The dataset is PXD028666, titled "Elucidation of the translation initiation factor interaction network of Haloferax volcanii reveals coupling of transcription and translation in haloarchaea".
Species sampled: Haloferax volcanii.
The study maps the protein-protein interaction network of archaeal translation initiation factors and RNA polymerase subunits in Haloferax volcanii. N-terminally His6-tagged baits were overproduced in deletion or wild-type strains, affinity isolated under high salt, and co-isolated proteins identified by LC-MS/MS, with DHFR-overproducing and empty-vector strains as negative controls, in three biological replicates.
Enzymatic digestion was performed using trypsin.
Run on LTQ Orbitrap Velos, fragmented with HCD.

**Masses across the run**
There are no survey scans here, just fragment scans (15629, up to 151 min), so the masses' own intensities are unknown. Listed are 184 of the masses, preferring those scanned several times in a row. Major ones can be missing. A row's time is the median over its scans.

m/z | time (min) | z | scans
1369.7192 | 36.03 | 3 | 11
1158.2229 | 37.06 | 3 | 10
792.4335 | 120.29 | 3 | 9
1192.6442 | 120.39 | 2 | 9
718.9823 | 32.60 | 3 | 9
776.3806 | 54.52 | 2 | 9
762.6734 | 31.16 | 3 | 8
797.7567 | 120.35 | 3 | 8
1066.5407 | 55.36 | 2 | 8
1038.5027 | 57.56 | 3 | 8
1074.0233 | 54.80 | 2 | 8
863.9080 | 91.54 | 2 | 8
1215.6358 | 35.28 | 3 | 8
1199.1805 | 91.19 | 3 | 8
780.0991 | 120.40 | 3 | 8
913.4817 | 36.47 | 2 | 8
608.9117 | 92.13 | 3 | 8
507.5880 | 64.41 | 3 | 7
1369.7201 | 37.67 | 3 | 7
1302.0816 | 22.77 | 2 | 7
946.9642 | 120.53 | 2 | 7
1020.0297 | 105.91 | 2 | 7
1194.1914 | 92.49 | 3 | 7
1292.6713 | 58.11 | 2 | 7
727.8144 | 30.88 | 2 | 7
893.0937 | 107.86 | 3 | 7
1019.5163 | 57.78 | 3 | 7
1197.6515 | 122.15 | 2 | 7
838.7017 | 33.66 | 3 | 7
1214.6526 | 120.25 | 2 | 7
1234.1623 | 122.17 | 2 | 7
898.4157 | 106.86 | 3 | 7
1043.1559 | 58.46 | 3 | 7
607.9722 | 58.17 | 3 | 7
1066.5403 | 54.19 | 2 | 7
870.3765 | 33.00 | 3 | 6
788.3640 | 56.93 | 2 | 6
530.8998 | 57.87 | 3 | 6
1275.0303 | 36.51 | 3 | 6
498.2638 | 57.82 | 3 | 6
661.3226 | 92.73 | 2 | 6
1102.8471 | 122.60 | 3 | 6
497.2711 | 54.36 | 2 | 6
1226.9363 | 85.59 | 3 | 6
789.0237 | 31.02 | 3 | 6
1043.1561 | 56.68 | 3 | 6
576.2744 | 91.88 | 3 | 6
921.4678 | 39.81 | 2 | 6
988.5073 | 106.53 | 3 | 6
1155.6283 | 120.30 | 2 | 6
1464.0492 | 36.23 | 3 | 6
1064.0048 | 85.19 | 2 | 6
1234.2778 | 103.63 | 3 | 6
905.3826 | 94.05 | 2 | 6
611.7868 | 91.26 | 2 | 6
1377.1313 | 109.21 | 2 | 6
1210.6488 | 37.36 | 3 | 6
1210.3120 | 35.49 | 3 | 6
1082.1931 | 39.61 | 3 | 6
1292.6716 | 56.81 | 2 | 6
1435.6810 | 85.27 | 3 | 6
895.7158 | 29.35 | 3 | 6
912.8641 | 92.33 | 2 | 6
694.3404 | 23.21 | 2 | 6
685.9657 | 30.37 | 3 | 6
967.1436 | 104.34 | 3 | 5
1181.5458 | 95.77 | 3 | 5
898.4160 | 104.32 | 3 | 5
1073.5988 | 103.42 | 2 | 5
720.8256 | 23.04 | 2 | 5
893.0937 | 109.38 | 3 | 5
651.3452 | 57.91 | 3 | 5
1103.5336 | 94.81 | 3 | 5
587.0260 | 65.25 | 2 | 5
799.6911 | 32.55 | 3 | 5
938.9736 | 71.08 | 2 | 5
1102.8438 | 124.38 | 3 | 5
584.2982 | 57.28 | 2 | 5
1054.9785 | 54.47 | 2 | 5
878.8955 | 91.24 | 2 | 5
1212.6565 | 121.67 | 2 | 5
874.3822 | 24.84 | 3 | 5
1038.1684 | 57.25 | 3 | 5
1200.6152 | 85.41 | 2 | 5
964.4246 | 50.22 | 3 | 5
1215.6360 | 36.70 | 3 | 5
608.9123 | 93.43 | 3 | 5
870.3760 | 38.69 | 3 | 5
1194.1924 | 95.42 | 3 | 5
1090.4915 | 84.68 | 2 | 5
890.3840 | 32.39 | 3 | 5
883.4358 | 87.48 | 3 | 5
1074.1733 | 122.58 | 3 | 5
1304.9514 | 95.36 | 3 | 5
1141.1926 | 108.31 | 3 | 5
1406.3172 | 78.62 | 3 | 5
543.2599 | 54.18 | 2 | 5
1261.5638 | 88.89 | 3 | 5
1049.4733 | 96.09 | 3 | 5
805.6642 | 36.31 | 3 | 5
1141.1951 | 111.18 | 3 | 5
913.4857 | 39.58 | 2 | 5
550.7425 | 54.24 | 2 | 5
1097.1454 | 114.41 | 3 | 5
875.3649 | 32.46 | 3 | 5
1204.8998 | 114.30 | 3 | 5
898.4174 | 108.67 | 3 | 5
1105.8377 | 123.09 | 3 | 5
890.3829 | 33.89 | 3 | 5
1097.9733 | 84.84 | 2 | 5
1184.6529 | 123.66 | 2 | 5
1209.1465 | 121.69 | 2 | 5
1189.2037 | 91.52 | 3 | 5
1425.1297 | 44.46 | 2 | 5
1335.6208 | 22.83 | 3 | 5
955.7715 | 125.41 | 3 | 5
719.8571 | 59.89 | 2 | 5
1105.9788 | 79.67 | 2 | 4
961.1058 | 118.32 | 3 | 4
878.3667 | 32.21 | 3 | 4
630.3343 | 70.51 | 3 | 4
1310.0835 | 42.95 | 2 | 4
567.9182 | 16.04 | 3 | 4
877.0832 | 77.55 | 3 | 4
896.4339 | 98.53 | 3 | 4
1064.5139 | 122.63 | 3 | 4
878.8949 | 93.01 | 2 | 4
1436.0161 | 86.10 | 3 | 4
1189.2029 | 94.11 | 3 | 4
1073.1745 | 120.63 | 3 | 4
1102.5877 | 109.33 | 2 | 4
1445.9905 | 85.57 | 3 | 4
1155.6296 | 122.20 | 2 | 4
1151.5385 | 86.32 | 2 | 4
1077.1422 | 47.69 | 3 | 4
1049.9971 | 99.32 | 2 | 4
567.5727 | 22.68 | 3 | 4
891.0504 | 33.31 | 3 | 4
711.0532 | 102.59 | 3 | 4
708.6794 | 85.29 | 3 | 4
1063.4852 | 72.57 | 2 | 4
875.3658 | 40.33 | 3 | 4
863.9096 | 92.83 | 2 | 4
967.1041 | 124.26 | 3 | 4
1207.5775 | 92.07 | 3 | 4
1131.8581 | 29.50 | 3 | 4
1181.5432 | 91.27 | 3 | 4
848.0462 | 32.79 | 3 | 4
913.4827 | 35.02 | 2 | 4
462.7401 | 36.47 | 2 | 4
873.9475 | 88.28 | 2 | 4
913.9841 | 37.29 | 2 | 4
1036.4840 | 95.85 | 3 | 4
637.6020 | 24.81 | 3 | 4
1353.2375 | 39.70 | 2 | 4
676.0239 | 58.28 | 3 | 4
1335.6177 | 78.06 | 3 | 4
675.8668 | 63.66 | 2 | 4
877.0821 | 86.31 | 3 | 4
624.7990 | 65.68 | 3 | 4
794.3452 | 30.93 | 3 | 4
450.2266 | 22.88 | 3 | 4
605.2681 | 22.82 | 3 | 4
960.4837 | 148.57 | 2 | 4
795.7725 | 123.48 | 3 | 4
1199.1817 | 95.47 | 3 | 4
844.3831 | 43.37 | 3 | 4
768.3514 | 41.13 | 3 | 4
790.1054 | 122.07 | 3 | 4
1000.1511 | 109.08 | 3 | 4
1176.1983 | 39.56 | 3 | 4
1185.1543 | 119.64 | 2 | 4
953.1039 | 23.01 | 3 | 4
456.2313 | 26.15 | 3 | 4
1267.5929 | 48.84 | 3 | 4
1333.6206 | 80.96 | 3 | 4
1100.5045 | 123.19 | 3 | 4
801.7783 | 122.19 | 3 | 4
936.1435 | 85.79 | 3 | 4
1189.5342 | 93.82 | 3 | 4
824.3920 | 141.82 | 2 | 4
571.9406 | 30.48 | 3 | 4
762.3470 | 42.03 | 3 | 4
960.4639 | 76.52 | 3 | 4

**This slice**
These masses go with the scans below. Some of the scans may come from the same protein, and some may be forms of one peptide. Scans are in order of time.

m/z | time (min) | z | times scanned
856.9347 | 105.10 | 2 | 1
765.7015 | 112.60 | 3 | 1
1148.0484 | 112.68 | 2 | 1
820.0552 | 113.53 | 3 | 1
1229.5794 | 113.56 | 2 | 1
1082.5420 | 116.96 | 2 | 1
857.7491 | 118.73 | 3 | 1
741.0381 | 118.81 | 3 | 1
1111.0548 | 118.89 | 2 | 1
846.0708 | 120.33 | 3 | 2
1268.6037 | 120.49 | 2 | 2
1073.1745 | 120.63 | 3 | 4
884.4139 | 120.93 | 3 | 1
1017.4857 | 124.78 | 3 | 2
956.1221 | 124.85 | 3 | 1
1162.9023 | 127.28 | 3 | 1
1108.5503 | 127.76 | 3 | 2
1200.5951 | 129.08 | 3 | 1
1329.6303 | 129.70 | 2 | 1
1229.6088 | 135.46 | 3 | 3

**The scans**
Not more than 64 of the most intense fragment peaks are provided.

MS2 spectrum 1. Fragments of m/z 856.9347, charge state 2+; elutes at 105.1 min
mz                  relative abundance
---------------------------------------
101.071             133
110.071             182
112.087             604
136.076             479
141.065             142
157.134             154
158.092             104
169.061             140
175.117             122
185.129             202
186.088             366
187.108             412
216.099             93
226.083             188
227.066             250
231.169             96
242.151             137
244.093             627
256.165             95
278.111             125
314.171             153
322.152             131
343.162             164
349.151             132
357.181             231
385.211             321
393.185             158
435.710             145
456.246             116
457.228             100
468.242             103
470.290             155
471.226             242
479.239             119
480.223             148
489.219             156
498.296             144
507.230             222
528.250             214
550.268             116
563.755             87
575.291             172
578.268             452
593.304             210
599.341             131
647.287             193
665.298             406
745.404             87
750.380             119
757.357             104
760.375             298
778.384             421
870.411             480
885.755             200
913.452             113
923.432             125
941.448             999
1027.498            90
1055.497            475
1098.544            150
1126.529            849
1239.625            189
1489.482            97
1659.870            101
Matched peaks:
- imm(Q), 101.071
- imm(H), 110.071
- imm(Y), 136.076
- internal AL-CO, 157.134
- a2, 158.092
- b2-NH3, 169.061
- internal AL, 185.129
- b2, 186.088
- internal QD-CO, 216.099
- y2, 231.169
- internal LQ, 242.151
- internal QD, 244.093
- internal PSH, 322.152
- internal QDV, 343.162
- internal YNA, 349.151
- internal PSHA, 393.185
- y4-H2O, 456.246
- y4-NH3, 457.228
- b9(2+), 471.226
- a5, 479.239
- internal PSHAS, 480.223
- b5-H2O, 489.219
- b5, 507.230
- b10(2+), 528.250
- b6, 578.268
- internal PSHASL, 593.304
- b7-H2O, 647.287
- b7, 665.298
- b8-H2O, 760.375
- b8, 778.384
- a9, 913.452
- b9-H2O, 923.432
- b9, 941.448
- a10, 1027.498
- b10, 1055.497
- b11, 1126.529
- b12, 1239.625
Proposed sequence: ANPSHASLYNALQDVL
Confidence: 0.99
From: Translation initiation factor eIF-2B (FQA18_04565, A0A6C0UW22)

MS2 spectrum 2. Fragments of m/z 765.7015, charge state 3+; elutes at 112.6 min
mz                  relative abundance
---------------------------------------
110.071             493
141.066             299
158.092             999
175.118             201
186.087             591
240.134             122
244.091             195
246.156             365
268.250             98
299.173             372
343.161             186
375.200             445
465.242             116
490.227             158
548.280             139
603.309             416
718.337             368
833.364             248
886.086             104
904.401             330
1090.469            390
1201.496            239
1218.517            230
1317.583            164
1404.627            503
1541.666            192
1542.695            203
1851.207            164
Matched peaks:
- imm(H), 110.071
- a2, 158.092
- y1, 175.118
- b2, 186.087
- internal QD, 244.091
- y2, 246.156
- b3, 299.173
- internal QDV, 343.161
- y3, 375.200
- y4, 490.227
- y5, 603.309
- y6, 718.337
- y7, 833.364
- y8, 904.401
- y10, 1090.469
- y11-NH3, 1201.496
- y11, 1218.517
- y12, 1317.583
- y13, 1404.627
- y14, 1541.666
Proposed sequence: NALQDVLHSVQGEADDLDEAR
Confidence: 0.99
From: Translation initiation factor eIF-2B (FQA18_04565, A0A6C0UW22)

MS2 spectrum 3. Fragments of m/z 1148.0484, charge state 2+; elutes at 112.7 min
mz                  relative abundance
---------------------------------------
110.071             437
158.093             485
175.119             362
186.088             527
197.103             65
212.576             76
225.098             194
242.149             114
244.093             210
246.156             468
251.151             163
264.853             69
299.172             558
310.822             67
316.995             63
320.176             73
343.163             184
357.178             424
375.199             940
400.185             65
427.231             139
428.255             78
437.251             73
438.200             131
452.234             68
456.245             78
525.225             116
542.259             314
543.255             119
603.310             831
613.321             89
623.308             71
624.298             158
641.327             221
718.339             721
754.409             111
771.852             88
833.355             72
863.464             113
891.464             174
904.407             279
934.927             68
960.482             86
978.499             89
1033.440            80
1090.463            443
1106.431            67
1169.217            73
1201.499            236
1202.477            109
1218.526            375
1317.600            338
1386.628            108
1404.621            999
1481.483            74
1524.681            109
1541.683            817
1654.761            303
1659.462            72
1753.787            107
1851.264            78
Same neutral mass as scan 2, at another charge and at about the same time. Shared peaks include that scan's y6, y7, y8, y10, y11, y12, y13 and y14.
Matched peaks:
- imm(H), 110.071
- a2, 158.093
- y1, 175.119
- b2, 186.088
- internal HS-CO, 197.103
- internal HS, 225.098
- internal LQ, 242.149
- internal QD, 244.093
- y2, 246.156
- internal LH, 251.151
- b3, 299.172
- internal QDV, 343.163
- internal LQD, 357.178
- y3, 375.199
- b4, 427.231
- internal VLHS, 437.251
- internal LQDV, 456.245
- b5-NH3, 525.225
- b5, 542.259
- y5, 603.310
- b6-H2O, 623.308
- b6-NH3, 624.298
- b6, 641.327
- y6, 718.339
- b7, 754.409
- y7, 833.355
- b8, 891.464
- y8, 904.407
- y17(2+), 934.927
- b9-H2O, 960.482
- b9, 978.499
- y9, 1033.440
- y10, 1090.463
- y11-NH3, 1201.499
- y11, 1218.526
- y12, 1317.600
- y13-H2O, 1386.628
- y13, 1404.621
- y14, 1541.683
- y15, 1654.761
Proposed sequence: NALQDVLHSVQGEADDLDEAR
Confidence: 0.99
From: Translation initiation factor eIF-2B (FQA18_04565, A0A6C0UW22)

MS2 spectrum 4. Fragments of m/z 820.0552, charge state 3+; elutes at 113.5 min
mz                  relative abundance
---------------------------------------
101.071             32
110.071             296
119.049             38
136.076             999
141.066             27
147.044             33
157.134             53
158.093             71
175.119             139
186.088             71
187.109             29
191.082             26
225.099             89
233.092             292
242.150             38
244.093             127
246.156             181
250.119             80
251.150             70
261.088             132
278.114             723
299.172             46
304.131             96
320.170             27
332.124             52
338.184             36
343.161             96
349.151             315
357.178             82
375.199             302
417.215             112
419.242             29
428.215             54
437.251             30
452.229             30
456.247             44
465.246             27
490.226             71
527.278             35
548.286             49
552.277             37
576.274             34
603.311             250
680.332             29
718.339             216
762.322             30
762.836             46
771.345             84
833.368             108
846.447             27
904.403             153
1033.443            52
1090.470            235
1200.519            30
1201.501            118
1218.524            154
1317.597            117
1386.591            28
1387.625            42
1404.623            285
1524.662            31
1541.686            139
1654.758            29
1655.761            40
Compared with scan 2, this peptide measures about 163.06 Da heavier. Shared peaks include scan 2's y6, y7, y8, y10, y11, y12, y13 and y14. Moved by the same mass: that scan's b2 to 349.151 (b3 here).
Matched peaks:
- imm(Q), 101.071
- imm(H), 110.071
- imm(Y), 136.076
- y1-NH3, 158.093
- y1, 175.119
- internal NA, 186.088
- internal SV, 187.109
- internal HS, 225.099
- internal LQ, 242.150
- internal QD, 244.093
- y2, 246.156
- a2, 250.119
- internal LH, 251.150
- b2-NH3, 261.088
- b2, 278.114
- internal NAL, 299.172
- internal LHS-H2O, 320.170
- b3-NH3, 332.124
- internal LHS, 338.184
- internal QDV, 343.161
- b3, 349.151
- internal LQD, 357.178
- y3, 375.199
- internal ALQD, 428.215
- internal VLHS, 437.251
- internal HSVQ, 452.229
- internal LQDV, 456.247
- internal DVLH, 465.246
- y4, 490.226
- y5, 603.311
- y6, 718.339
- y14-NH3(2+), 762.836
- y14(2+), 771.345
- y7, 833.368
- y8, 904.403
- y9, 1033.443
- y10, 1090.470
- y11-H2O, 1200.519
- y11-NH3, 1201.501
- y11, 1218.524
- y12, 1317.597
- y13, 1404.623
- y14-NH3, 1524.662
- y14, 1541.686
- y15, 1654.758
- y15 M+1, 1655.761
Proposed sequence: YNALQDVLHSVQGEADDLDEAR
Confidence: 0.99
From: Translation initiation factor eIF-2B (FQA18_04565, A0A6C0UW22)

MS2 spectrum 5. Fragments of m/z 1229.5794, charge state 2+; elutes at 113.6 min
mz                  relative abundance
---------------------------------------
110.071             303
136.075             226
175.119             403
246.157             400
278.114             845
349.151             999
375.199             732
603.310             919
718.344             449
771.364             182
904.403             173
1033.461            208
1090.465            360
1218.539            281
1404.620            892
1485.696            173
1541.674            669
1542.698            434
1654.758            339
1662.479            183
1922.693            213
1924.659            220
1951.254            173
Same neutral mass as scan 4, in a different charge state and at about the same time. Recurring here: that scan's y3, y5, y6, y8, y10, y13, y14 and y15.
Matched peaks:
- imm(H), 110.071
- imm(Y), 136.075
- y1, 175.119
- y2, 246.157
- b2, 278.114
- b3, 349.151
- y3, 375.199
- y5, 603.310
- y6, 718.344
- y8, 904.403
- y10, 1090.465
- y13, 1404.620
- y14, 1541.674
- y15, 1654.758
Proposed sequence: YNALQDVLHSVQGEADDLDEAR
Confidence: 0.99
From: Translation initiation factor eIF-2B (FQA18_04565, A0A6C0UW22)

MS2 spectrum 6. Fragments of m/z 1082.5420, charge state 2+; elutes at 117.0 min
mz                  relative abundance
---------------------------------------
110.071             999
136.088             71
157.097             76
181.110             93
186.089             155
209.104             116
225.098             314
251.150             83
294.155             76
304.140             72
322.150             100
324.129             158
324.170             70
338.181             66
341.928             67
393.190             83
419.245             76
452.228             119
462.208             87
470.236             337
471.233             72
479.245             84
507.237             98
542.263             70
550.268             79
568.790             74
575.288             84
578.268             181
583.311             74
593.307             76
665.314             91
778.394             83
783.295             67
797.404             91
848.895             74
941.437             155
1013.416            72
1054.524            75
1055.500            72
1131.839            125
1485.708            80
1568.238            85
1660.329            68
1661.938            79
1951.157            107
Against scan 1, the neutral mass is about 451.21 Da heavier. Shared peaks include scan 1's b2, b5, b6, b8, b9 and b10.
Matched peaks:
- imm(H), 110.071
- internal HA-CO, 181.110
- b2, 186.089
- internal HA, 209.104
- internal SH, 225.098
- internal LH, 251.150
- internal PSH-H2O, 304.140
- internal PSH, 322.150
- internal HSV, 324.170
- internal LHS, 338.181
- internal PSHA, 393.190
- y4-H2O, 452.228
- y4, 470.236
- b5, 507.237
- b6, 578.268
- y5, 583.311
- internal PSHASL, 593.307
- b8, 778.394
- y7, 797.404
- b9, 941.437
- b10, 1055.500
Proposed sequence: ANPSHASLYNALQDVLHSVQ
Confidence: 0.90
From: Translation initiation factor eIF-2B (FQA18_04565, A0A6C0UW22)

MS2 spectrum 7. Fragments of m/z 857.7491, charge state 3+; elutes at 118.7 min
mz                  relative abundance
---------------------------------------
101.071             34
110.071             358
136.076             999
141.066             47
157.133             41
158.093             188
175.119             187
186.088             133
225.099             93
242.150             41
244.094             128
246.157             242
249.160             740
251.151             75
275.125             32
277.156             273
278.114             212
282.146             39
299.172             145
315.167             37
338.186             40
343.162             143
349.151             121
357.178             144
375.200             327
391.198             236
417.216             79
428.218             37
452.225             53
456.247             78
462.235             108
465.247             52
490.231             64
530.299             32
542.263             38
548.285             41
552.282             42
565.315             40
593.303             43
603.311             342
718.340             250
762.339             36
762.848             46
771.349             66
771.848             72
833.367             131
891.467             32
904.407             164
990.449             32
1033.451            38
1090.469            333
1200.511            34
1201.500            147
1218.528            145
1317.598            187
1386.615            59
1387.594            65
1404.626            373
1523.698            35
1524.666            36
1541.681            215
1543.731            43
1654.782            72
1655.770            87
Against scan 5, this peptide measures about 113.08 Da heavier. Recurring here: that scan's y3, y5, y6, y8, y10, y13, y14 and y15. Shifted by that mass: that scan's b2 to 391.198 (b3 here), b3 to 462.235 (b4 here).
Matched peaks:
- imm(Q), 101.071
- imm(H), 110.071
- imm(Y), 136.076
- y1-NH3, 158.093
- y1, 175.119
- internal NA, 186.088
- internal HS, 225.099
- internal LQ, 242.150
- internal QD, 244.094
- y2, 246.157
- a2, 249.160
- internal LH, 251.151
- b2, 277.156
- internal YN, 278.114
- internal NAL, 299.172
- internal SVQ, 315.167
- internal LHS, 338.186
- internal QDV, 343.162
- internal YNA, 349.151
- internal LQD, 357.178
- y3, 375.200
- b3, 391.198
- internal ALQD, 428.218
- internal HSVQ, 452.225
- internal LQDV, 456.247
- b4, 462.235
- internal DVLH, 465.247
- y4, 490.231
- y5, 603.311
- y6, 718.340
- y14-H2O(2+), 762.339
- y14(2+), 771.349
- y14(2+) M+1, 771.848
- y7, 833.367
- y8, 904.407
- y18-NH3(2+), 990.449
- y9, 1033.451
- y10, 1090.469
- y11-H2O, 1200.511
- y11-NH3, 1201.500
- y11, 1218.528
- y12, 1317.598
- y13-H2O, 1386.615
- y13-NH3, 1387.594
- y13, 1404.626
- y14-NH3, 1524.666
- y14, 1541.681
- y15, 1654.782
Proposed sequence: LYNALQDVLHSVQGEADDLDEAR
Confidence: 0.99
From: Translation initiation factor eIF-2B (FQA18_04565, A0A6C0UW22)

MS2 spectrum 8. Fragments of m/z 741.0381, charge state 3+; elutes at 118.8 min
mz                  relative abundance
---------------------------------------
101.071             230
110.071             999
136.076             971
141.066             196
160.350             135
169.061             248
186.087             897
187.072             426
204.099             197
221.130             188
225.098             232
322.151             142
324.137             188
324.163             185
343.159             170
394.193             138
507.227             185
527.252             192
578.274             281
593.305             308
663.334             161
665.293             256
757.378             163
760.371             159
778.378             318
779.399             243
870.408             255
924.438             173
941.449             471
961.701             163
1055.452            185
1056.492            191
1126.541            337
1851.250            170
Compared with scan 6, this peptide measures about 57.02 Da heavier. Recurring here: scan 6's b2, b5, b6, b8 and b9. Moved by the same mass: scan 6's y4 to 527.252 (y5 here).
Matched peaks:
- imm(Q), 101.071
- imm(H), 110.071
- imm(Y), 136.076
- b2-NH3, 169.061
- b2, 186.087
- y2-NH3, 187.072
- y2, 204.099
- internal SH, 225.098
- internal PSH, 322.151
- internal QDV, 343.159
- b5, 507.227
- y5, 527.252
- b6, 578.274
- internal PSHASL, 593.305
- b7, 665.293
- b8-H2O, 760.371
- b8, 778.378
- b9-NH3, 924.438
- b9, 941.449
- b11, 1126.541
Proposed sequence: ANPSHASLYNALQDVLHSVQG
Confidence: 0.90
From: Translation initiation factor eIF-2B (FQA18_04565, A0A6C0UW22)

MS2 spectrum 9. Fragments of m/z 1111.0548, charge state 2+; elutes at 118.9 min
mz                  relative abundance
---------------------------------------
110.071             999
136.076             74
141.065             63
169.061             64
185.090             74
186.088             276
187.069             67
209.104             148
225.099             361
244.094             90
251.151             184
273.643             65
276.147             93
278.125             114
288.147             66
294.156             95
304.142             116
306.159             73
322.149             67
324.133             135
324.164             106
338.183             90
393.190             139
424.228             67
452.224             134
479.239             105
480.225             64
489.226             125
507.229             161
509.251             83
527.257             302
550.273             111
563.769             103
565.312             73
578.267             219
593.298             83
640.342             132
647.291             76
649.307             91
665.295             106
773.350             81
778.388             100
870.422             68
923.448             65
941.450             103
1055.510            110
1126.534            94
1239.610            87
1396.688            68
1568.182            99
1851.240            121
Same neutral mass as scan 8, at another charge and at about the same time. Shared peaks include that scan's b2, b5, b6, b7, b8, b9, b11 and y5.
Matched peaks:
- imm(H), 110.071
- imm(Y), 136.076
- b2-NH3, 169.061
- b2, 186.088
- y2-NH3, 187.069
- internal HA, 209.104
- internal SH, 225.099
- internal QD, 244.094
- internal LH, 251.151
- internal PSH-H2O, 304.142
- internal PSH, 322.149
- internal LHS, 338.183
- internal PSHA, 393.190
- internal HSVQ, 452.224
- a5, 479.239
- internal PSHAS, 480.225
- b5-H2O, 489.226
- b5, 507.229
- y5-H2O, 509.251
- y5, 527.257
- a6, 550.273
- b11(2+), 563.769
- b6, 578.267
- y6, 640.342
- b7-H2O, 647.291
- b7, 665.295
- b8, 778.388
- b9-H2O, 923.448
- b9, 941.450
- b10, 1055.510
- b11, 1126.534
- b12, 1239.610
Proposed sequence: ANPSHASLYNALQDVLHSVQG
Confidence: 0.99
From: Translation initiation factor eIF-2B (FQA18_04565, A0A6C0UW22)

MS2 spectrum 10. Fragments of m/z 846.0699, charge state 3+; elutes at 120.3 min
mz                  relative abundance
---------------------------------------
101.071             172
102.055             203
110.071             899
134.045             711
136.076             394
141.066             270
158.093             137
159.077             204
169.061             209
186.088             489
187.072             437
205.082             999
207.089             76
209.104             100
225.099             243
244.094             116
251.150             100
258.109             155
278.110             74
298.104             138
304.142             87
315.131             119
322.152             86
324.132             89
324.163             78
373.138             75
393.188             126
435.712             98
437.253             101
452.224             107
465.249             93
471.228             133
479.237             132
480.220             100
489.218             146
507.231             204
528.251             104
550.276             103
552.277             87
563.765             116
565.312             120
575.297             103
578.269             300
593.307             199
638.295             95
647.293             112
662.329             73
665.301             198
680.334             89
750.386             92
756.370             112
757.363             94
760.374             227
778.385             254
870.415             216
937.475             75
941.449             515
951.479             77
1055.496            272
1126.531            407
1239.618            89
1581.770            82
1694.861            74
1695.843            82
Compared with scan 9, the neutral mass is about 315.09 Da heavier. Recurring here: that scan's b6, b7, b8, b9, b10, b11, b11(2+) and b12.
Matched peaks:
- imm(Q), 101.071
- imm(E), 102.055
- imm(H), 110.071
- y1, 134.045
- imm(Y), 136.076
- internal AS-H2O, 141.066
- a2, 158.093
- internal AS, 159.077
- b2-NH3, 169.061
- b2, 186.088
- y2-H2O, 187.072
- y2, 205.082
- internal SH-H2O, 207.089
- internal HA, 209.104
- internal SH, 225.099
- internal QD, 244.094
- internal LH, 251.150
- internal GEA, 258.109
- internal PSH-H2O, 304.142
- internal QGE, 315.131
- internal PSH, 322.152
- y4-H2O, 373.138
- internal PSHA, 393.188
- internal VLHS, 437.253
- internal HSVQ, 452.224
- internal DVLH, 465.249
- b9(2+), 471.228
- a5, 479.237
- internal PSHAS, 480.220
- b5-H2O, 489.218
- b5, 507.231
- b10(2+), 528.251
- a6, 550.276
- b11(2+), 563.765
- b6, 578.269
- internal PSHASL, 593.307
- b7-H2O, 647.293
- b7, 665.301
- a8, 750.386
- b8-H2O, 760.374
- b8, 778.385
- b9, 941.449
- b10, 1055.496
- b11, 1126.531
- b12, 1239.618
- b15, 1581.770
- b16, 1694.861
Proposed sequence: ANPSHASLYNALQDVLHSVQGEAD
Confidence: 0.99
From: Translation initiation factor eIF-2B (FQA18_04565, A0A6C0UW22)

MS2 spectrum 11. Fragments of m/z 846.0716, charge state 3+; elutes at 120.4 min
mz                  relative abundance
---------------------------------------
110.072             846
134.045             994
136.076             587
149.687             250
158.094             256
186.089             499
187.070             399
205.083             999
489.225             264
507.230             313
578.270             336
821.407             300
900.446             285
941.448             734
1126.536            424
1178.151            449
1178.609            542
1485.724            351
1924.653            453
The same precursor as scan 10 and at about the same time. Shared peaks include that scan's b2, b5, b6, b9, b11, y1 and y2.
Matched peaks:
- imm(H), 110.072
- y1, 134.045
- imm(Y), 136.076
- a2, 158.094
- b2, 186.089
- y2-H2O, 187.070
- y2, 205.083
- b5-H2O, 489.225
- b5, 507.230
- b6, 578.270
- b9, 941.448
- b11, 1126.536
Proposed sequence: ANPSHASLYNALQDVLHSVQGEAD
Confidence: 0.90
From: Translation initiation factor eIF-2B (FQA18_04565, A0A6C0UW22)

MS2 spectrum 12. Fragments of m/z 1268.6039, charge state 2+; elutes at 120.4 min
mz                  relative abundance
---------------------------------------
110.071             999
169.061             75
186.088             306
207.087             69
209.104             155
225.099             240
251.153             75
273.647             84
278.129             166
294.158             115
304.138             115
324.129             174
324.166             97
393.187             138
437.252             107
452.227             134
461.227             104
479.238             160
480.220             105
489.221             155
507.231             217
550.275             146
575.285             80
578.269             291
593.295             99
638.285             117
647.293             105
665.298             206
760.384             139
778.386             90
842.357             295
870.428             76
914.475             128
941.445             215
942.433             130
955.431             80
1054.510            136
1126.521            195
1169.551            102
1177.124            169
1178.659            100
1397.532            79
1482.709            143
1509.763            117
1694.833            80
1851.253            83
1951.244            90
The same neutral mass as scan 11, in a different charge state and at about the same time. The peaks in common include scan 11's b2, b5, b6, b9 and b11.
Matched peaks:
- imm(H), 110.071
- b2-NH3, 169.061
- b2, 186.088
- internal SH-H2O, 207.087
- internal HA, 209.104
- internal SH, 225.099
- internal HSV, 324.166
- internal PSHA, 393.187
- internal VLHS, 437.252
- internal HSVQ, 452.227
- a5, 479.238
- internal PSHAS, 480.220
- b5-H2O, 489.221
- b5, 507.231
- a6, 550.275
- b6, 578.269
- b7-H2O, 647.293
- b7, 665.298
- b8-H2O, 760.384
- b8, 778.386
- y8, 842.357
- b9, 941.445
- y9, 955.431
- y10, 1054.510
- b11, 1126.521
- y11, 1169.551
- b14, 1482.709
- b16, 1694.833
Proposed sequence: ANPSHASLYNALQDVLHSVQGEAD
Confidence: 0.90
From: Translation initiation factor eIF-2B (FQA18_04565, A0A6C0UW22)

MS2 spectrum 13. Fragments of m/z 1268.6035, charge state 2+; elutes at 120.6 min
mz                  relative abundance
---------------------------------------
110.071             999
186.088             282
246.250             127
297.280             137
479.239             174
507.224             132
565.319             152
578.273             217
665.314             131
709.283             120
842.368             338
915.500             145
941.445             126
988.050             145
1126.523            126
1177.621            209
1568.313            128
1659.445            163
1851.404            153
Same neutral mass as scan 11, in a different charge state and at about the same time. The peaks in common include scan 11's b2, b5, b6, b9 and b11.
Matched peaks:
- imm(H), 110.071
- b2, 186.088
- a5, 479.239
- b5, 507.224
- b6, 578.273
- y8, 842.368
- b9, 941.445
- b11, 1126.523
Proposed sequence: ANPSHASLYNALQDVLHSVQGEAD
Confidence: 0.90
From: Translation initiation factor eIF-2B (FQA18_04565, A0A6C0UW22)

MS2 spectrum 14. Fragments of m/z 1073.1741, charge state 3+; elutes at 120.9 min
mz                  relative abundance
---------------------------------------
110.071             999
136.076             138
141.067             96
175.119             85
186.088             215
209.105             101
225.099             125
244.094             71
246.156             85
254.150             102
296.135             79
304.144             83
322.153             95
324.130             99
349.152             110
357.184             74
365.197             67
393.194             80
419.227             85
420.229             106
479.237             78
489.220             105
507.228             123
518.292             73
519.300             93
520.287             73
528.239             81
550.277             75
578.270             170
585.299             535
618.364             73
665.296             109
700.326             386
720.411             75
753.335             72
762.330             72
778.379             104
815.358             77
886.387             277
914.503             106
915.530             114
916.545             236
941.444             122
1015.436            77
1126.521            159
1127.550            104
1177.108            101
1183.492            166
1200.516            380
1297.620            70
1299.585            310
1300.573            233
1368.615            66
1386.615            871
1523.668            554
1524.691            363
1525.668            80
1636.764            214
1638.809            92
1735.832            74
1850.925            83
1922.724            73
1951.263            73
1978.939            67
Relative to scan 12, this peptide measures about 681.31 Da heavier. Shared peaks include that scan's b2, b5, b6, b7, b8, b9 and b11. Shifted by that mass: scan 12's y8 to 1523.668 (y14 here), y9 to 1636.764 (y15 here), y10 to 1735.832 (y16 here).
Matched peaks:
- imm(H), 110.071
- imm(Y), 136.076
- y1, 175.119
- b2, 186.088
- internal HA, 209.105
- internal SH, 225.099
- internal QD, 244.094
- y2, 246.156
- internal SHA, 296.135
- internal PSH, 322.153
- internal YNA, 349.152
- y3, 357.184
- a5, 479.237
- b5-H2O, 489.220
- b5, 507.228
- b10(2+), 528.239
- b6, 578.270
- y5, 585.299
- b7, 665.296
- y6, 700.326
- y14-H2O(2+), 753.335
- y14(2+), 762.330
- b8, 778.379
- y7, 815.358
- y8, 886.387
- b9, 941.444
- y9, 1015.436
- b11, 1126.521
- y11-NH3, 1183.492
- y11, 1200.516
- y12, 1299.585
- y13-H2O, 1368.615
- y13, 1386.615
- y14, 1523.668
- y15, 1636.764
- y16, 1735.832
- y18, 1978.939
Proposed sequence: ANPSHASLYNALQDVLHSVQGEADDLDE[Dehydrated]AR
Confidence: 0.50
Alternative assignments: ANPSHASLYNALQDVLHSVQGEADDLD[Dehydrated]EAR, probability 0.35
From: Translation initiation factor eIF-2B (FQA18_04565, A0A6C0UW22)

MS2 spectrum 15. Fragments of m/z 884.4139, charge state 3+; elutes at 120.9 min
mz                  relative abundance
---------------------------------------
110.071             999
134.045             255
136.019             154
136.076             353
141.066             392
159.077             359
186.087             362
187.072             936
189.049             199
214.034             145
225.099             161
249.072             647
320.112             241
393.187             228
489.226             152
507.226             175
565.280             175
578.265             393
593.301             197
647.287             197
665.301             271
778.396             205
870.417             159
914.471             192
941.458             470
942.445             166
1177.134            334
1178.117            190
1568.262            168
Compared with scan 12, this peptide measures about 115.03 Da heavier. Recurring here: that scan's b2, b5, b6, b7, b8 and b9.
Matched peaks:
- imm(H), 110.071
- y1, 134.045
- imm(Y), 136.076
- internal AS-H2O, 141.066
- internal AS, 159.077
- b2, 186.087
- internal GE, 187.072
- internal SH, 225.099
- y2, 249.072
- y3, 320.112
- internal PSHA, 393.187
- b5-H2O, 489.226
- b5, 507.226
- b6, 578.265
- internal PSHASL, 593.301
- b7-H2O, 647.287
- b7, 665.301
- b8, 778.396
- b9, 941.458
Proposed sequence: ANPSHASLYNALQDVLHSVQGEADD
Confidence: 0.90
From: Translation initiation factor eIF-2B (FQA18_04565, A0A6C0UW22)

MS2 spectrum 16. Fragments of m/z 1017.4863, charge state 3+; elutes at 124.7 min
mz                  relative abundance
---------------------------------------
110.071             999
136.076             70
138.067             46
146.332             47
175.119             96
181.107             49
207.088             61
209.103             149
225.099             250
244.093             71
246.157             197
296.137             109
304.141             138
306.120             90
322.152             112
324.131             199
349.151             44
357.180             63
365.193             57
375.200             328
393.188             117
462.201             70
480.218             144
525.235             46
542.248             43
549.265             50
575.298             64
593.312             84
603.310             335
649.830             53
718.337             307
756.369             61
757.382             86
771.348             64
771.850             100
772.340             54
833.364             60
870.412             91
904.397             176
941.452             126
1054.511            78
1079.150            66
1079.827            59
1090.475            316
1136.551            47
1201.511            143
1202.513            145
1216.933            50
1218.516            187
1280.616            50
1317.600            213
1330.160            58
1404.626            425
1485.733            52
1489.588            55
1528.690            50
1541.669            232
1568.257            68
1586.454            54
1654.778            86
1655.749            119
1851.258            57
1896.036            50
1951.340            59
Relative to scan 7, the neutral mass is about 479.21 Da heavier. Recurring here: scan 7's y8, y10, y11, y12, y13, y14, y14(2+) and y15. Moved by the same mass: scan 7's b2 to 756.369 (b7 here), b3 to 870.412 (b8 here), b4 to 941.452 (b9 here).
Matched peaks:
- imm(H), 110.071
- imm(Y), 136.076
- y1, 175.119
- internal HA-CO, 181.107
- internal SH-H2O, 207.088
- internal HA, 209.103
- internal SH, 225.099
- internal QD, 244.093
- y2, 246.157
- internal SHA, 296.137
- b3-H2O, 304.141
- b3, 322.152
- internal YNA, 349.151
- internal LQD, 357.180
- a4, 365.193
- y3, 375.200
- b4, 393.188
- b5, 480.218
- b6-H2O, 575.298
- b6, 593.312
- y5, 603.310
- y6, 718.337
- b7, 756.369
- y14(2+), 771.348
- y14(2+) M+1, 771.850
- y7, 833.364
- b8, 870.412
- y8, 904.397
- b9, 941.452
- y10, 1090.475
- y11-NH3, 1201.511
- y11-NH3 M+1, 1202.513
- y11, 1218.516
- y12, 1317.600
- y13, 1404.626
- y14, 1541.669
- y15, 1654.778
Proposed sequence: PSHASLYNALQDVLHSVQGEADDLDEAR
Confidence: 0.99
From: Translation initiation factor eIF-2B (FQA18_04565, A0A6C0UW22)

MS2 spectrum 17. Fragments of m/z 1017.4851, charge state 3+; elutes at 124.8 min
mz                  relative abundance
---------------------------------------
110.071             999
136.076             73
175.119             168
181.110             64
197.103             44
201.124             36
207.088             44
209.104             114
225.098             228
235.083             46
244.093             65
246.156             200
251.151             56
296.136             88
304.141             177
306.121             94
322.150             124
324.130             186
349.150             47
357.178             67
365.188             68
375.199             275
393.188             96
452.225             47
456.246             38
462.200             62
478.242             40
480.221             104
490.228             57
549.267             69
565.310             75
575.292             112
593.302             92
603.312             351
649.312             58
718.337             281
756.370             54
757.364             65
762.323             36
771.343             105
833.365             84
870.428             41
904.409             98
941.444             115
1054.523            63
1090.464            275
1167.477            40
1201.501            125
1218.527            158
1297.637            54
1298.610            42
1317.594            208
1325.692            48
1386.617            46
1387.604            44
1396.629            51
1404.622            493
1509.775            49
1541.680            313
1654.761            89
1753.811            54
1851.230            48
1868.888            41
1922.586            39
Same precursor as scan 16 and at about the same time. Recurring here: scan 16's y8, y10, y11, y12, y13, y14, y14(2+) and y15.
Matched peaks:
- imm(H), 110.071
- imm(Y), 136.076
- y1, 175.119
- internal HA-CO, 181.110
- internal SH-CO, 197.103
- internal SL, 201.124
- internal SH-H2O, 207.088
- internal HA, 209.104
- internal SH, 225.098
- internal QD, 244.093
- y2, 246.156
- internal LH, 251.151
- internal SHA, 296.136
- b3-H2O, 304.141
- b3, 322.150
- internal YNA, 349.150
- internal LQD, 357.178
- y3, 375.199
- b4, 393.188
- a5, 452.225
- internal LQDV, 456.246
- b5, 480.221
- y4, 490.228
- a6, 565.310
- b6-H2O, 575.292
- b6, 593.302
- y5, 603.312
- b12(2+), 649.312
- y6, 718.337
- b7, 756.370
- y14(2+), 771.343
- y7, 833.365
- y8, 904.409
- b9, 941.444
- b10, 1054.523
- y10, 1090.464
- y11-NH3, 1201.501
- y11, 1218.527
- b12, 1297.637
- y12, 1317.594
- y13-H2O, 1386.617
- y13-NH3, 1387.604
- y13, 1404.622
- b14, 1509.775
- y14, 1541.680
- y15, 1654.761
- y17, 1868.888
Proposed sequence: PSHASLYNALQDVLHSVQGEADDLDEAR
Confidence: 0.99
From: Translation initiation factor eIF-2B (FQA18_04565, A0A6C0UW22)

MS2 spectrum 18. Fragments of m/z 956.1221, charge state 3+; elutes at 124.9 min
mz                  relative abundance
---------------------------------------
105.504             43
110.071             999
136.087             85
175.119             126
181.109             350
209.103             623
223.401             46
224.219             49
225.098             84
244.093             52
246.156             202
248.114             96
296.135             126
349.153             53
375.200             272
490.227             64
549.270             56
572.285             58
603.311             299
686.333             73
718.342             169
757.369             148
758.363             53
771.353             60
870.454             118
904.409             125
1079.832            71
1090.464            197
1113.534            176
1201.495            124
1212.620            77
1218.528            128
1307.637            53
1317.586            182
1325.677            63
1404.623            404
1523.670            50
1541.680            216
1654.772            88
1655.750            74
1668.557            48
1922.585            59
Relative to scan 17, the neutral mass is about 184.09 Da lighter. The peaks in common include that scan's y8, y10, y11, y12, y13, y14, y14(2+) and y15. Moved by the same mass: that scan's b4 to 209.103 (b2 here), b5 to 296.135 (b3 here), b7 to 572.285 (b5 here), b9 to 757.369 (b7 here), b12 to 1113.534 (b10 here).
Matched peaks:
- imm(H), 110.071
- y1, 175.119
- a2, 181.109
- b2, 209.103
- internal HS, 225.098
- internal QD, 244.093
- y2, 246.156
- b3, 296.135
- internal YNA, 349.153
- y3, 375.200
- y4, 490.227
- b5, 572.285
- y5, 603.311
- b6, 686.333
- y6, 718.342
- b7, 757.369
- y14(2+), 771.353
- b8, 870.454
- y8, 904.409
- y10, 1090.464
- b10, 1113.534
- y11-NH3, 1201.495
- b11, 1212.620
- y11, 1218.528
- y12, 1317.586
- b12, 1325.677
- y13, 1404.623
- y14-H2O, 1523.670
- y14, 1541.680
- y15, 1654.772
Proposed sequence: HASLYNALQDVLHSVQGEADDLDEAR
Confidence: 0.99
From: Translation initiation factor eIF-2B (FQA18_04565, A0A6C0UW22)

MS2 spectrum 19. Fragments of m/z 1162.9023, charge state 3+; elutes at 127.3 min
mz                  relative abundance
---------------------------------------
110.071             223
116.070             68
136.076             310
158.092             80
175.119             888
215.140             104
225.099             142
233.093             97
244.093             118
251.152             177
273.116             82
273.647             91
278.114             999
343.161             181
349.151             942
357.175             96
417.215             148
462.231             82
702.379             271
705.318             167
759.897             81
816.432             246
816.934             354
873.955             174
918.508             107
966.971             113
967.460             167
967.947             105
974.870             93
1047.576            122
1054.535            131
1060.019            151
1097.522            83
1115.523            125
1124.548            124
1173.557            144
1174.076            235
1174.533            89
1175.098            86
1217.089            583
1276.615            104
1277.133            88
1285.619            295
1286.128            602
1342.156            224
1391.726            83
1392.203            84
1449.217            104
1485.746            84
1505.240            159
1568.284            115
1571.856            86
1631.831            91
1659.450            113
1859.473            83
Against scan 5, the neutral mass is about 1028.54 Da heavier. Shared peaks include that scan's b2, b3 and y1. Shifted by that mass: that scan's y5 to 1631.831 (y14 here).
Matched peaks:
- imm(H), 110.071
- imm(Y), 136.076
- y1-NH3, 158.092
- y1, 175.119
- internal LT, 215.140
- internal HS, 225.099
- internal QD, 244.093
- internal LH, 251.152
- y2-NH3, 273.116
- b2, 278.114
- internal QDV, 343.161
- b3, 349.151
- internal LQD, 357.175
- b4, 462.231
- y12(2+), 702.379
- b6, 705.318
- y13(2+), 759.897
- y14(2+), 816.432
- y14(2+) M+1, 816.934
- y15(2+), 873.955
- y8, 918.508
- y17(2+), 966.971
- y9, 1047.576
- b9, 1054.535
- y19(2+), 1060.019
- y20-NH3(2+), 1115.523
- b10-NH3, 1124.548
- y21(2+), 1173.557
- y22(2+), 1217.089
- y23-H2O(2+), 1276.615
- y23(2+), 1285.619
- y23(2+) M+1, 1286.128
- y24(2+), 1342.156
- y26(2+), 1449.217
- y14, 1631.831
Proposed sequence: YNALQDVLHSVQGEADDLDEARELTLSTIDR
Confidence: 0.99
From: Translation initiation factor eIF-2B (FQA18_04565, A0A6C0UW22)

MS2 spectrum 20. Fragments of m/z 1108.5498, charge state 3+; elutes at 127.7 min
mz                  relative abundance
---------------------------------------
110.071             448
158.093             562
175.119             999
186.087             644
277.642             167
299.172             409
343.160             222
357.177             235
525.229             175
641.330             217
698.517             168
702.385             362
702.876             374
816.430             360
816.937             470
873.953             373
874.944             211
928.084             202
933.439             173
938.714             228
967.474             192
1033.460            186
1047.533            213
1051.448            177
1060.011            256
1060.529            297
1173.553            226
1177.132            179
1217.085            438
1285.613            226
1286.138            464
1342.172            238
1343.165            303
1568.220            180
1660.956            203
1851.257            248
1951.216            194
Relative to scan 19, this peptide measures about 163.06 Da lighter. Recurring here: that scan's y12(2+), y14(2+), y15(2+), y19(2+), y21(2+), y22(2+), y23(2+) and y24(2+). Shifted by that mass: scan 19's b3 to 186.087 (b2 here), b4 to 299.172 (b3 here).
Matched peaks:
- imm(H), 110.071
- a2, 158.093
- y1, 175.119
- b2, 186.087
- b3, 299.172
- internal QDV, 343.160
- internal LQD, 357.177
- b5-NH3, 525.229
- b6, 641.330
- y12(2+), 702.385
- y14(2+), 816.430
- y14(2+) M+1, 816.937
- y15(2+), 873.953
- y19(2+), 1060.011
- b10-NH3, 1060.529
- y21(2+), 1173.553
- y22(2+), 1217.085
- y23(2+), 1285.613
- y24(2+), 1342.172
Proposed sequence: NALQDVLHSVQGEADDLDEARELTLSTIDR
Confidence: 0.90
From: Translation initiation factor eIF-2B (FQA18_04565, A0A6C0UW22)

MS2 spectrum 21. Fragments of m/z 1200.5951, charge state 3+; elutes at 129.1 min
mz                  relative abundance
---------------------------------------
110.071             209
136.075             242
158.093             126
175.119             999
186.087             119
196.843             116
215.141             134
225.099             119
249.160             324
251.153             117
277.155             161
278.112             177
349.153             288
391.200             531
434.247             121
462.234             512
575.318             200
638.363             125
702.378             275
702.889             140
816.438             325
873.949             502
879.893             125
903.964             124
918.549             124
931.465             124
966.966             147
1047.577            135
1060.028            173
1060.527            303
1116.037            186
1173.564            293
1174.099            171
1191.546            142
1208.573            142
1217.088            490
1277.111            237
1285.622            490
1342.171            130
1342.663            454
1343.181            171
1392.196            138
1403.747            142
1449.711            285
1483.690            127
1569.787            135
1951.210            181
Relative to scan 19, this peptide measures about 113.08 Da heavier. The peaks in common include scan 19's y14(2+), y15(2+), y17(2+), y19(2+), y21(2+), y22(2+), y23(2+) and y24(2+). Moved by the same mass: scan 19's b2 to 391.200 (b3 here), b3 to 462.234 (b4 here), b4 to 575.318 (b5 here).
Matched peaks:
- imm(H), 110.071
- imm(Y), 136.075
- y1-NH3, 158.093
- y1, 175.119
- internal NA, 186.087
- internal LT, 215.141
- internal HS, 225.099
- a2, 249.160
- internal LH, 251.153
- b2, 277.155
- internal YN, 278.112
- internal YNA, 349.153
- b3, 391.200
- b4, 462.234
- b5, 575.318
- y12(2+), 702.378
- y14(2+), 816.438
- y15(2+), 873.949
- y16(2+), 931.465
- y17(2+), 966.966
- y9, 1047.577
- y19(2+), 1060.028
- y19(2+) M+1, 1060.527
- y21(2+), 1173.564
- y22-NH3(2+), 1208.573
- y22(2+), 1217.088
- b23(2+), 1277.111
- y23(2+), 1285.622
- y24(2+), 1342.171
- y12, 1403.747
- y28(2+), 1569.787
Proposed sequence: LYNALQDVLHSVQGEADDLDEARELTLSTIDR
Confidence: 0.99
From: Translation initiation factor eIF-2B (FQA18_04565, A0A6C0UW22)

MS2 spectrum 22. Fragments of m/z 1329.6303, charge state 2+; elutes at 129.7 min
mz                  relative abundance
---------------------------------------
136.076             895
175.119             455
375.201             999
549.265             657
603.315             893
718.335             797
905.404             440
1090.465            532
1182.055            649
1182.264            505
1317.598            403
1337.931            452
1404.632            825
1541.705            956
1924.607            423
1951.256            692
Against scan 7, this peptide measures about 87.02 Da heavier. The peaks in common include that scan's y1, y3, y5, y6, y10, y12, y13 and y14. Moved by the same mass: scan 7's b4 to 549.265 (b5 here).
Matched peaks:
- imm(Y), 136.076
- y1, 175.119
- y3, 375.201
- b5, 549.265
- y5, 603.315
- y6, 718.335
- y10, 1090.465
- y12, 1317.598
- y13, 1404.632
- y14, 1541.705
Proposed sequence: SLYNALQDVLHSVQGEADDLDEAR
Confidence: 0.90
From: Translation initiation factor eIF-2B (FQA18_04565, A0A6C0UW22)

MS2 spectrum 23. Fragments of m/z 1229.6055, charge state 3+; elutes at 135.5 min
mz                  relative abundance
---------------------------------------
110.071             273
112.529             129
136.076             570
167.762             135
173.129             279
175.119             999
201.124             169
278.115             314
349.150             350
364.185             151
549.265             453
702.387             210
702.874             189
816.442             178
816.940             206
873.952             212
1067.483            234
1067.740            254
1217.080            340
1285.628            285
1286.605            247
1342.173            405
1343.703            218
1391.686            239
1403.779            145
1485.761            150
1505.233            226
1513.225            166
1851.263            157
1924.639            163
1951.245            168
Relative to scan 21, this peptide measures about 87.03 Da heavier. The peaks in common include that scan's y1, y12(2+), y14(2+), y15(2+), y22(2+), y23(2+) and y24(2+). Shifted by that mass: scan 21's b2 to 364.185 (b3 here), b4 to 549.265 (b5 here).
Matched peaks:
- imm(H), 110.071
- imm(Y), 136.076
- a2, 173.129
- y1, 175.119
- b2, 201.124
- internal YN, 278.115
- internal YNA, 349.150
- b3, 364.185
- b5, 549.265
- y12(2+), 702.387
- y14(2+), 816.442
- y14(2+) M+1, 816.940
- y15(2+), 873.952
- y22(2+), 1217.080
- y23(2+), 1285.628
- y24(2+), 1342.173
- y25(2+), 1391.686
- y27(2+), 1513.225
Proposed sequence: SLYNALQDVLHSVQGEADDLDEARELTLSTIDR
Confidence: 0.90
From: Translation initiation factor eIF-2B (FQA18_04565, A0A6C0UW22)

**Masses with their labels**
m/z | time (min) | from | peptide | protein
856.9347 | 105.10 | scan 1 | ANPSHASLYNALQDVL | Translation initiation factor eIF-2B (A0A6C0UW22)
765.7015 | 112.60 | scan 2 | NALQDVLHSVQGEADDLDEAR | Translation initiation factor eIF-2B (A0A6C0UW22)
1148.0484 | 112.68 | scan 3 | NALQDVLHSVQGEADDLDEAR | Translation initiation factor eIF-2B (A0A6C0UW22)
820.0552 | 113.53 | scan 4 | YNALQDVLHSVQGEADDLDEAR | Translation initiation factor eIF-2B (A0A6C0UW22)
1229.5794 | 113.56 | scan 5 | YNALQDVLHSVQGEADDLDEAR | Translation initiation factor eIF-2B (A0A6C0UW22)
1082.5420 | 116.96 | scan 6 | ANPSHASLYNALQDVLHSVQ | Translation initiation factor eIF-2B (A0A6C0UW22)
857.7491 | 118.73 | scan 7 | LYNALQDVLHSVQGEADDLDEAR | Translation initiation factor eIF-2B (A0A6C0UW22)
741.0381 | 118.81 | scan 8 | ANPSHASLYNALQDVLHSVQG | Translation initiation factor eIF-2B (A0A6C0UW22)
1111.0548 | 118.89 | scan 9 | ANPSHASLYNALQDVLHSVQG | Translation initiation factor eIF-2B (A0A6C0UW22)
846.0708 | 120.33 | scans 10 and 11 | ANPSHASLYNALQDVLHSVQGEAD | Translation initiation factor eIF-2B (A0A6C0UW22)
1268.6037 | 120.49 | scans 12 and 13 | ANPSHASLYNALQDVLHSVQGEAD | Translation initiation factor eIF-2B (A0A6C0UW22)
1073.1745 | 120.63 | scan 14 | ANPSHASLYNALQDVLHSVQGEADDLDE[Dehydrated]AR (site uncertain) | Translation initiation factor eIF-2B (A0A6C0UW22)
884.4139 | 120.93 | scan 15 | ANPSHASLYNALQDVLHSVQGEADD | Translation initiation factor eIF-2B (A0A6C0UW22)
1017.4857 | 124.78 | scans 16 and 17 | PSHASLYNALQDVLHSVQGEADDLDEAR | Translation initiation factor eIF-2B (A0A6C0UW22)
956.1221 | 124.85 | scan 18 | HASLYNALQDVLHSVQGEADDLDEAR | Translation initiation factor eIF-2B (A0A6C0UW22)
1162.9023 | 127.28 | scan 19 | YNALQDVLHSVQGEADDLDEARELTLSTIDR | Translation initiation factor eIF-2B (A0A6C0UW22)
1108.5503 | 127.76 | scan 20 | NALQDVLHSVQGEADDLDEARELTLSTIDR | Translation initiation factor eIF-2B (A0A6C0UW22)
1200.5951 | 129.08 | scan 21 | LYNALQDVLHSVQGEADDLDEARELTLSTIDR | Translation initiation factor eIF-2B (A0A6C0UW22)
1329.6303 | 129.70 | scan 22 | SLYNALQDVLHSVQGEADDLDEAR | Translation initiation factor eIF-2B (A0A6C0UW22)
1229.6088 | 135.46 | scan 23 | SLYNALQDVLHSVQGEADDLDEARELTLSTIDR | Translation initiation factor eIF-2B (A0A6C0UW22)

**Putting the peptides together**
- Scans 1, 2, 3, 4, 5, 6, 7, 8, 9, 10, 11, 12, 13, 14, 15, 16, 17, 18, 19, 20, 21, 22 and 23: 16 peptides of Translation initiation factor eIF-2B (FQA18_04565, A0A6C0UW22). These scans cover residues 56-94 of its 282 residues.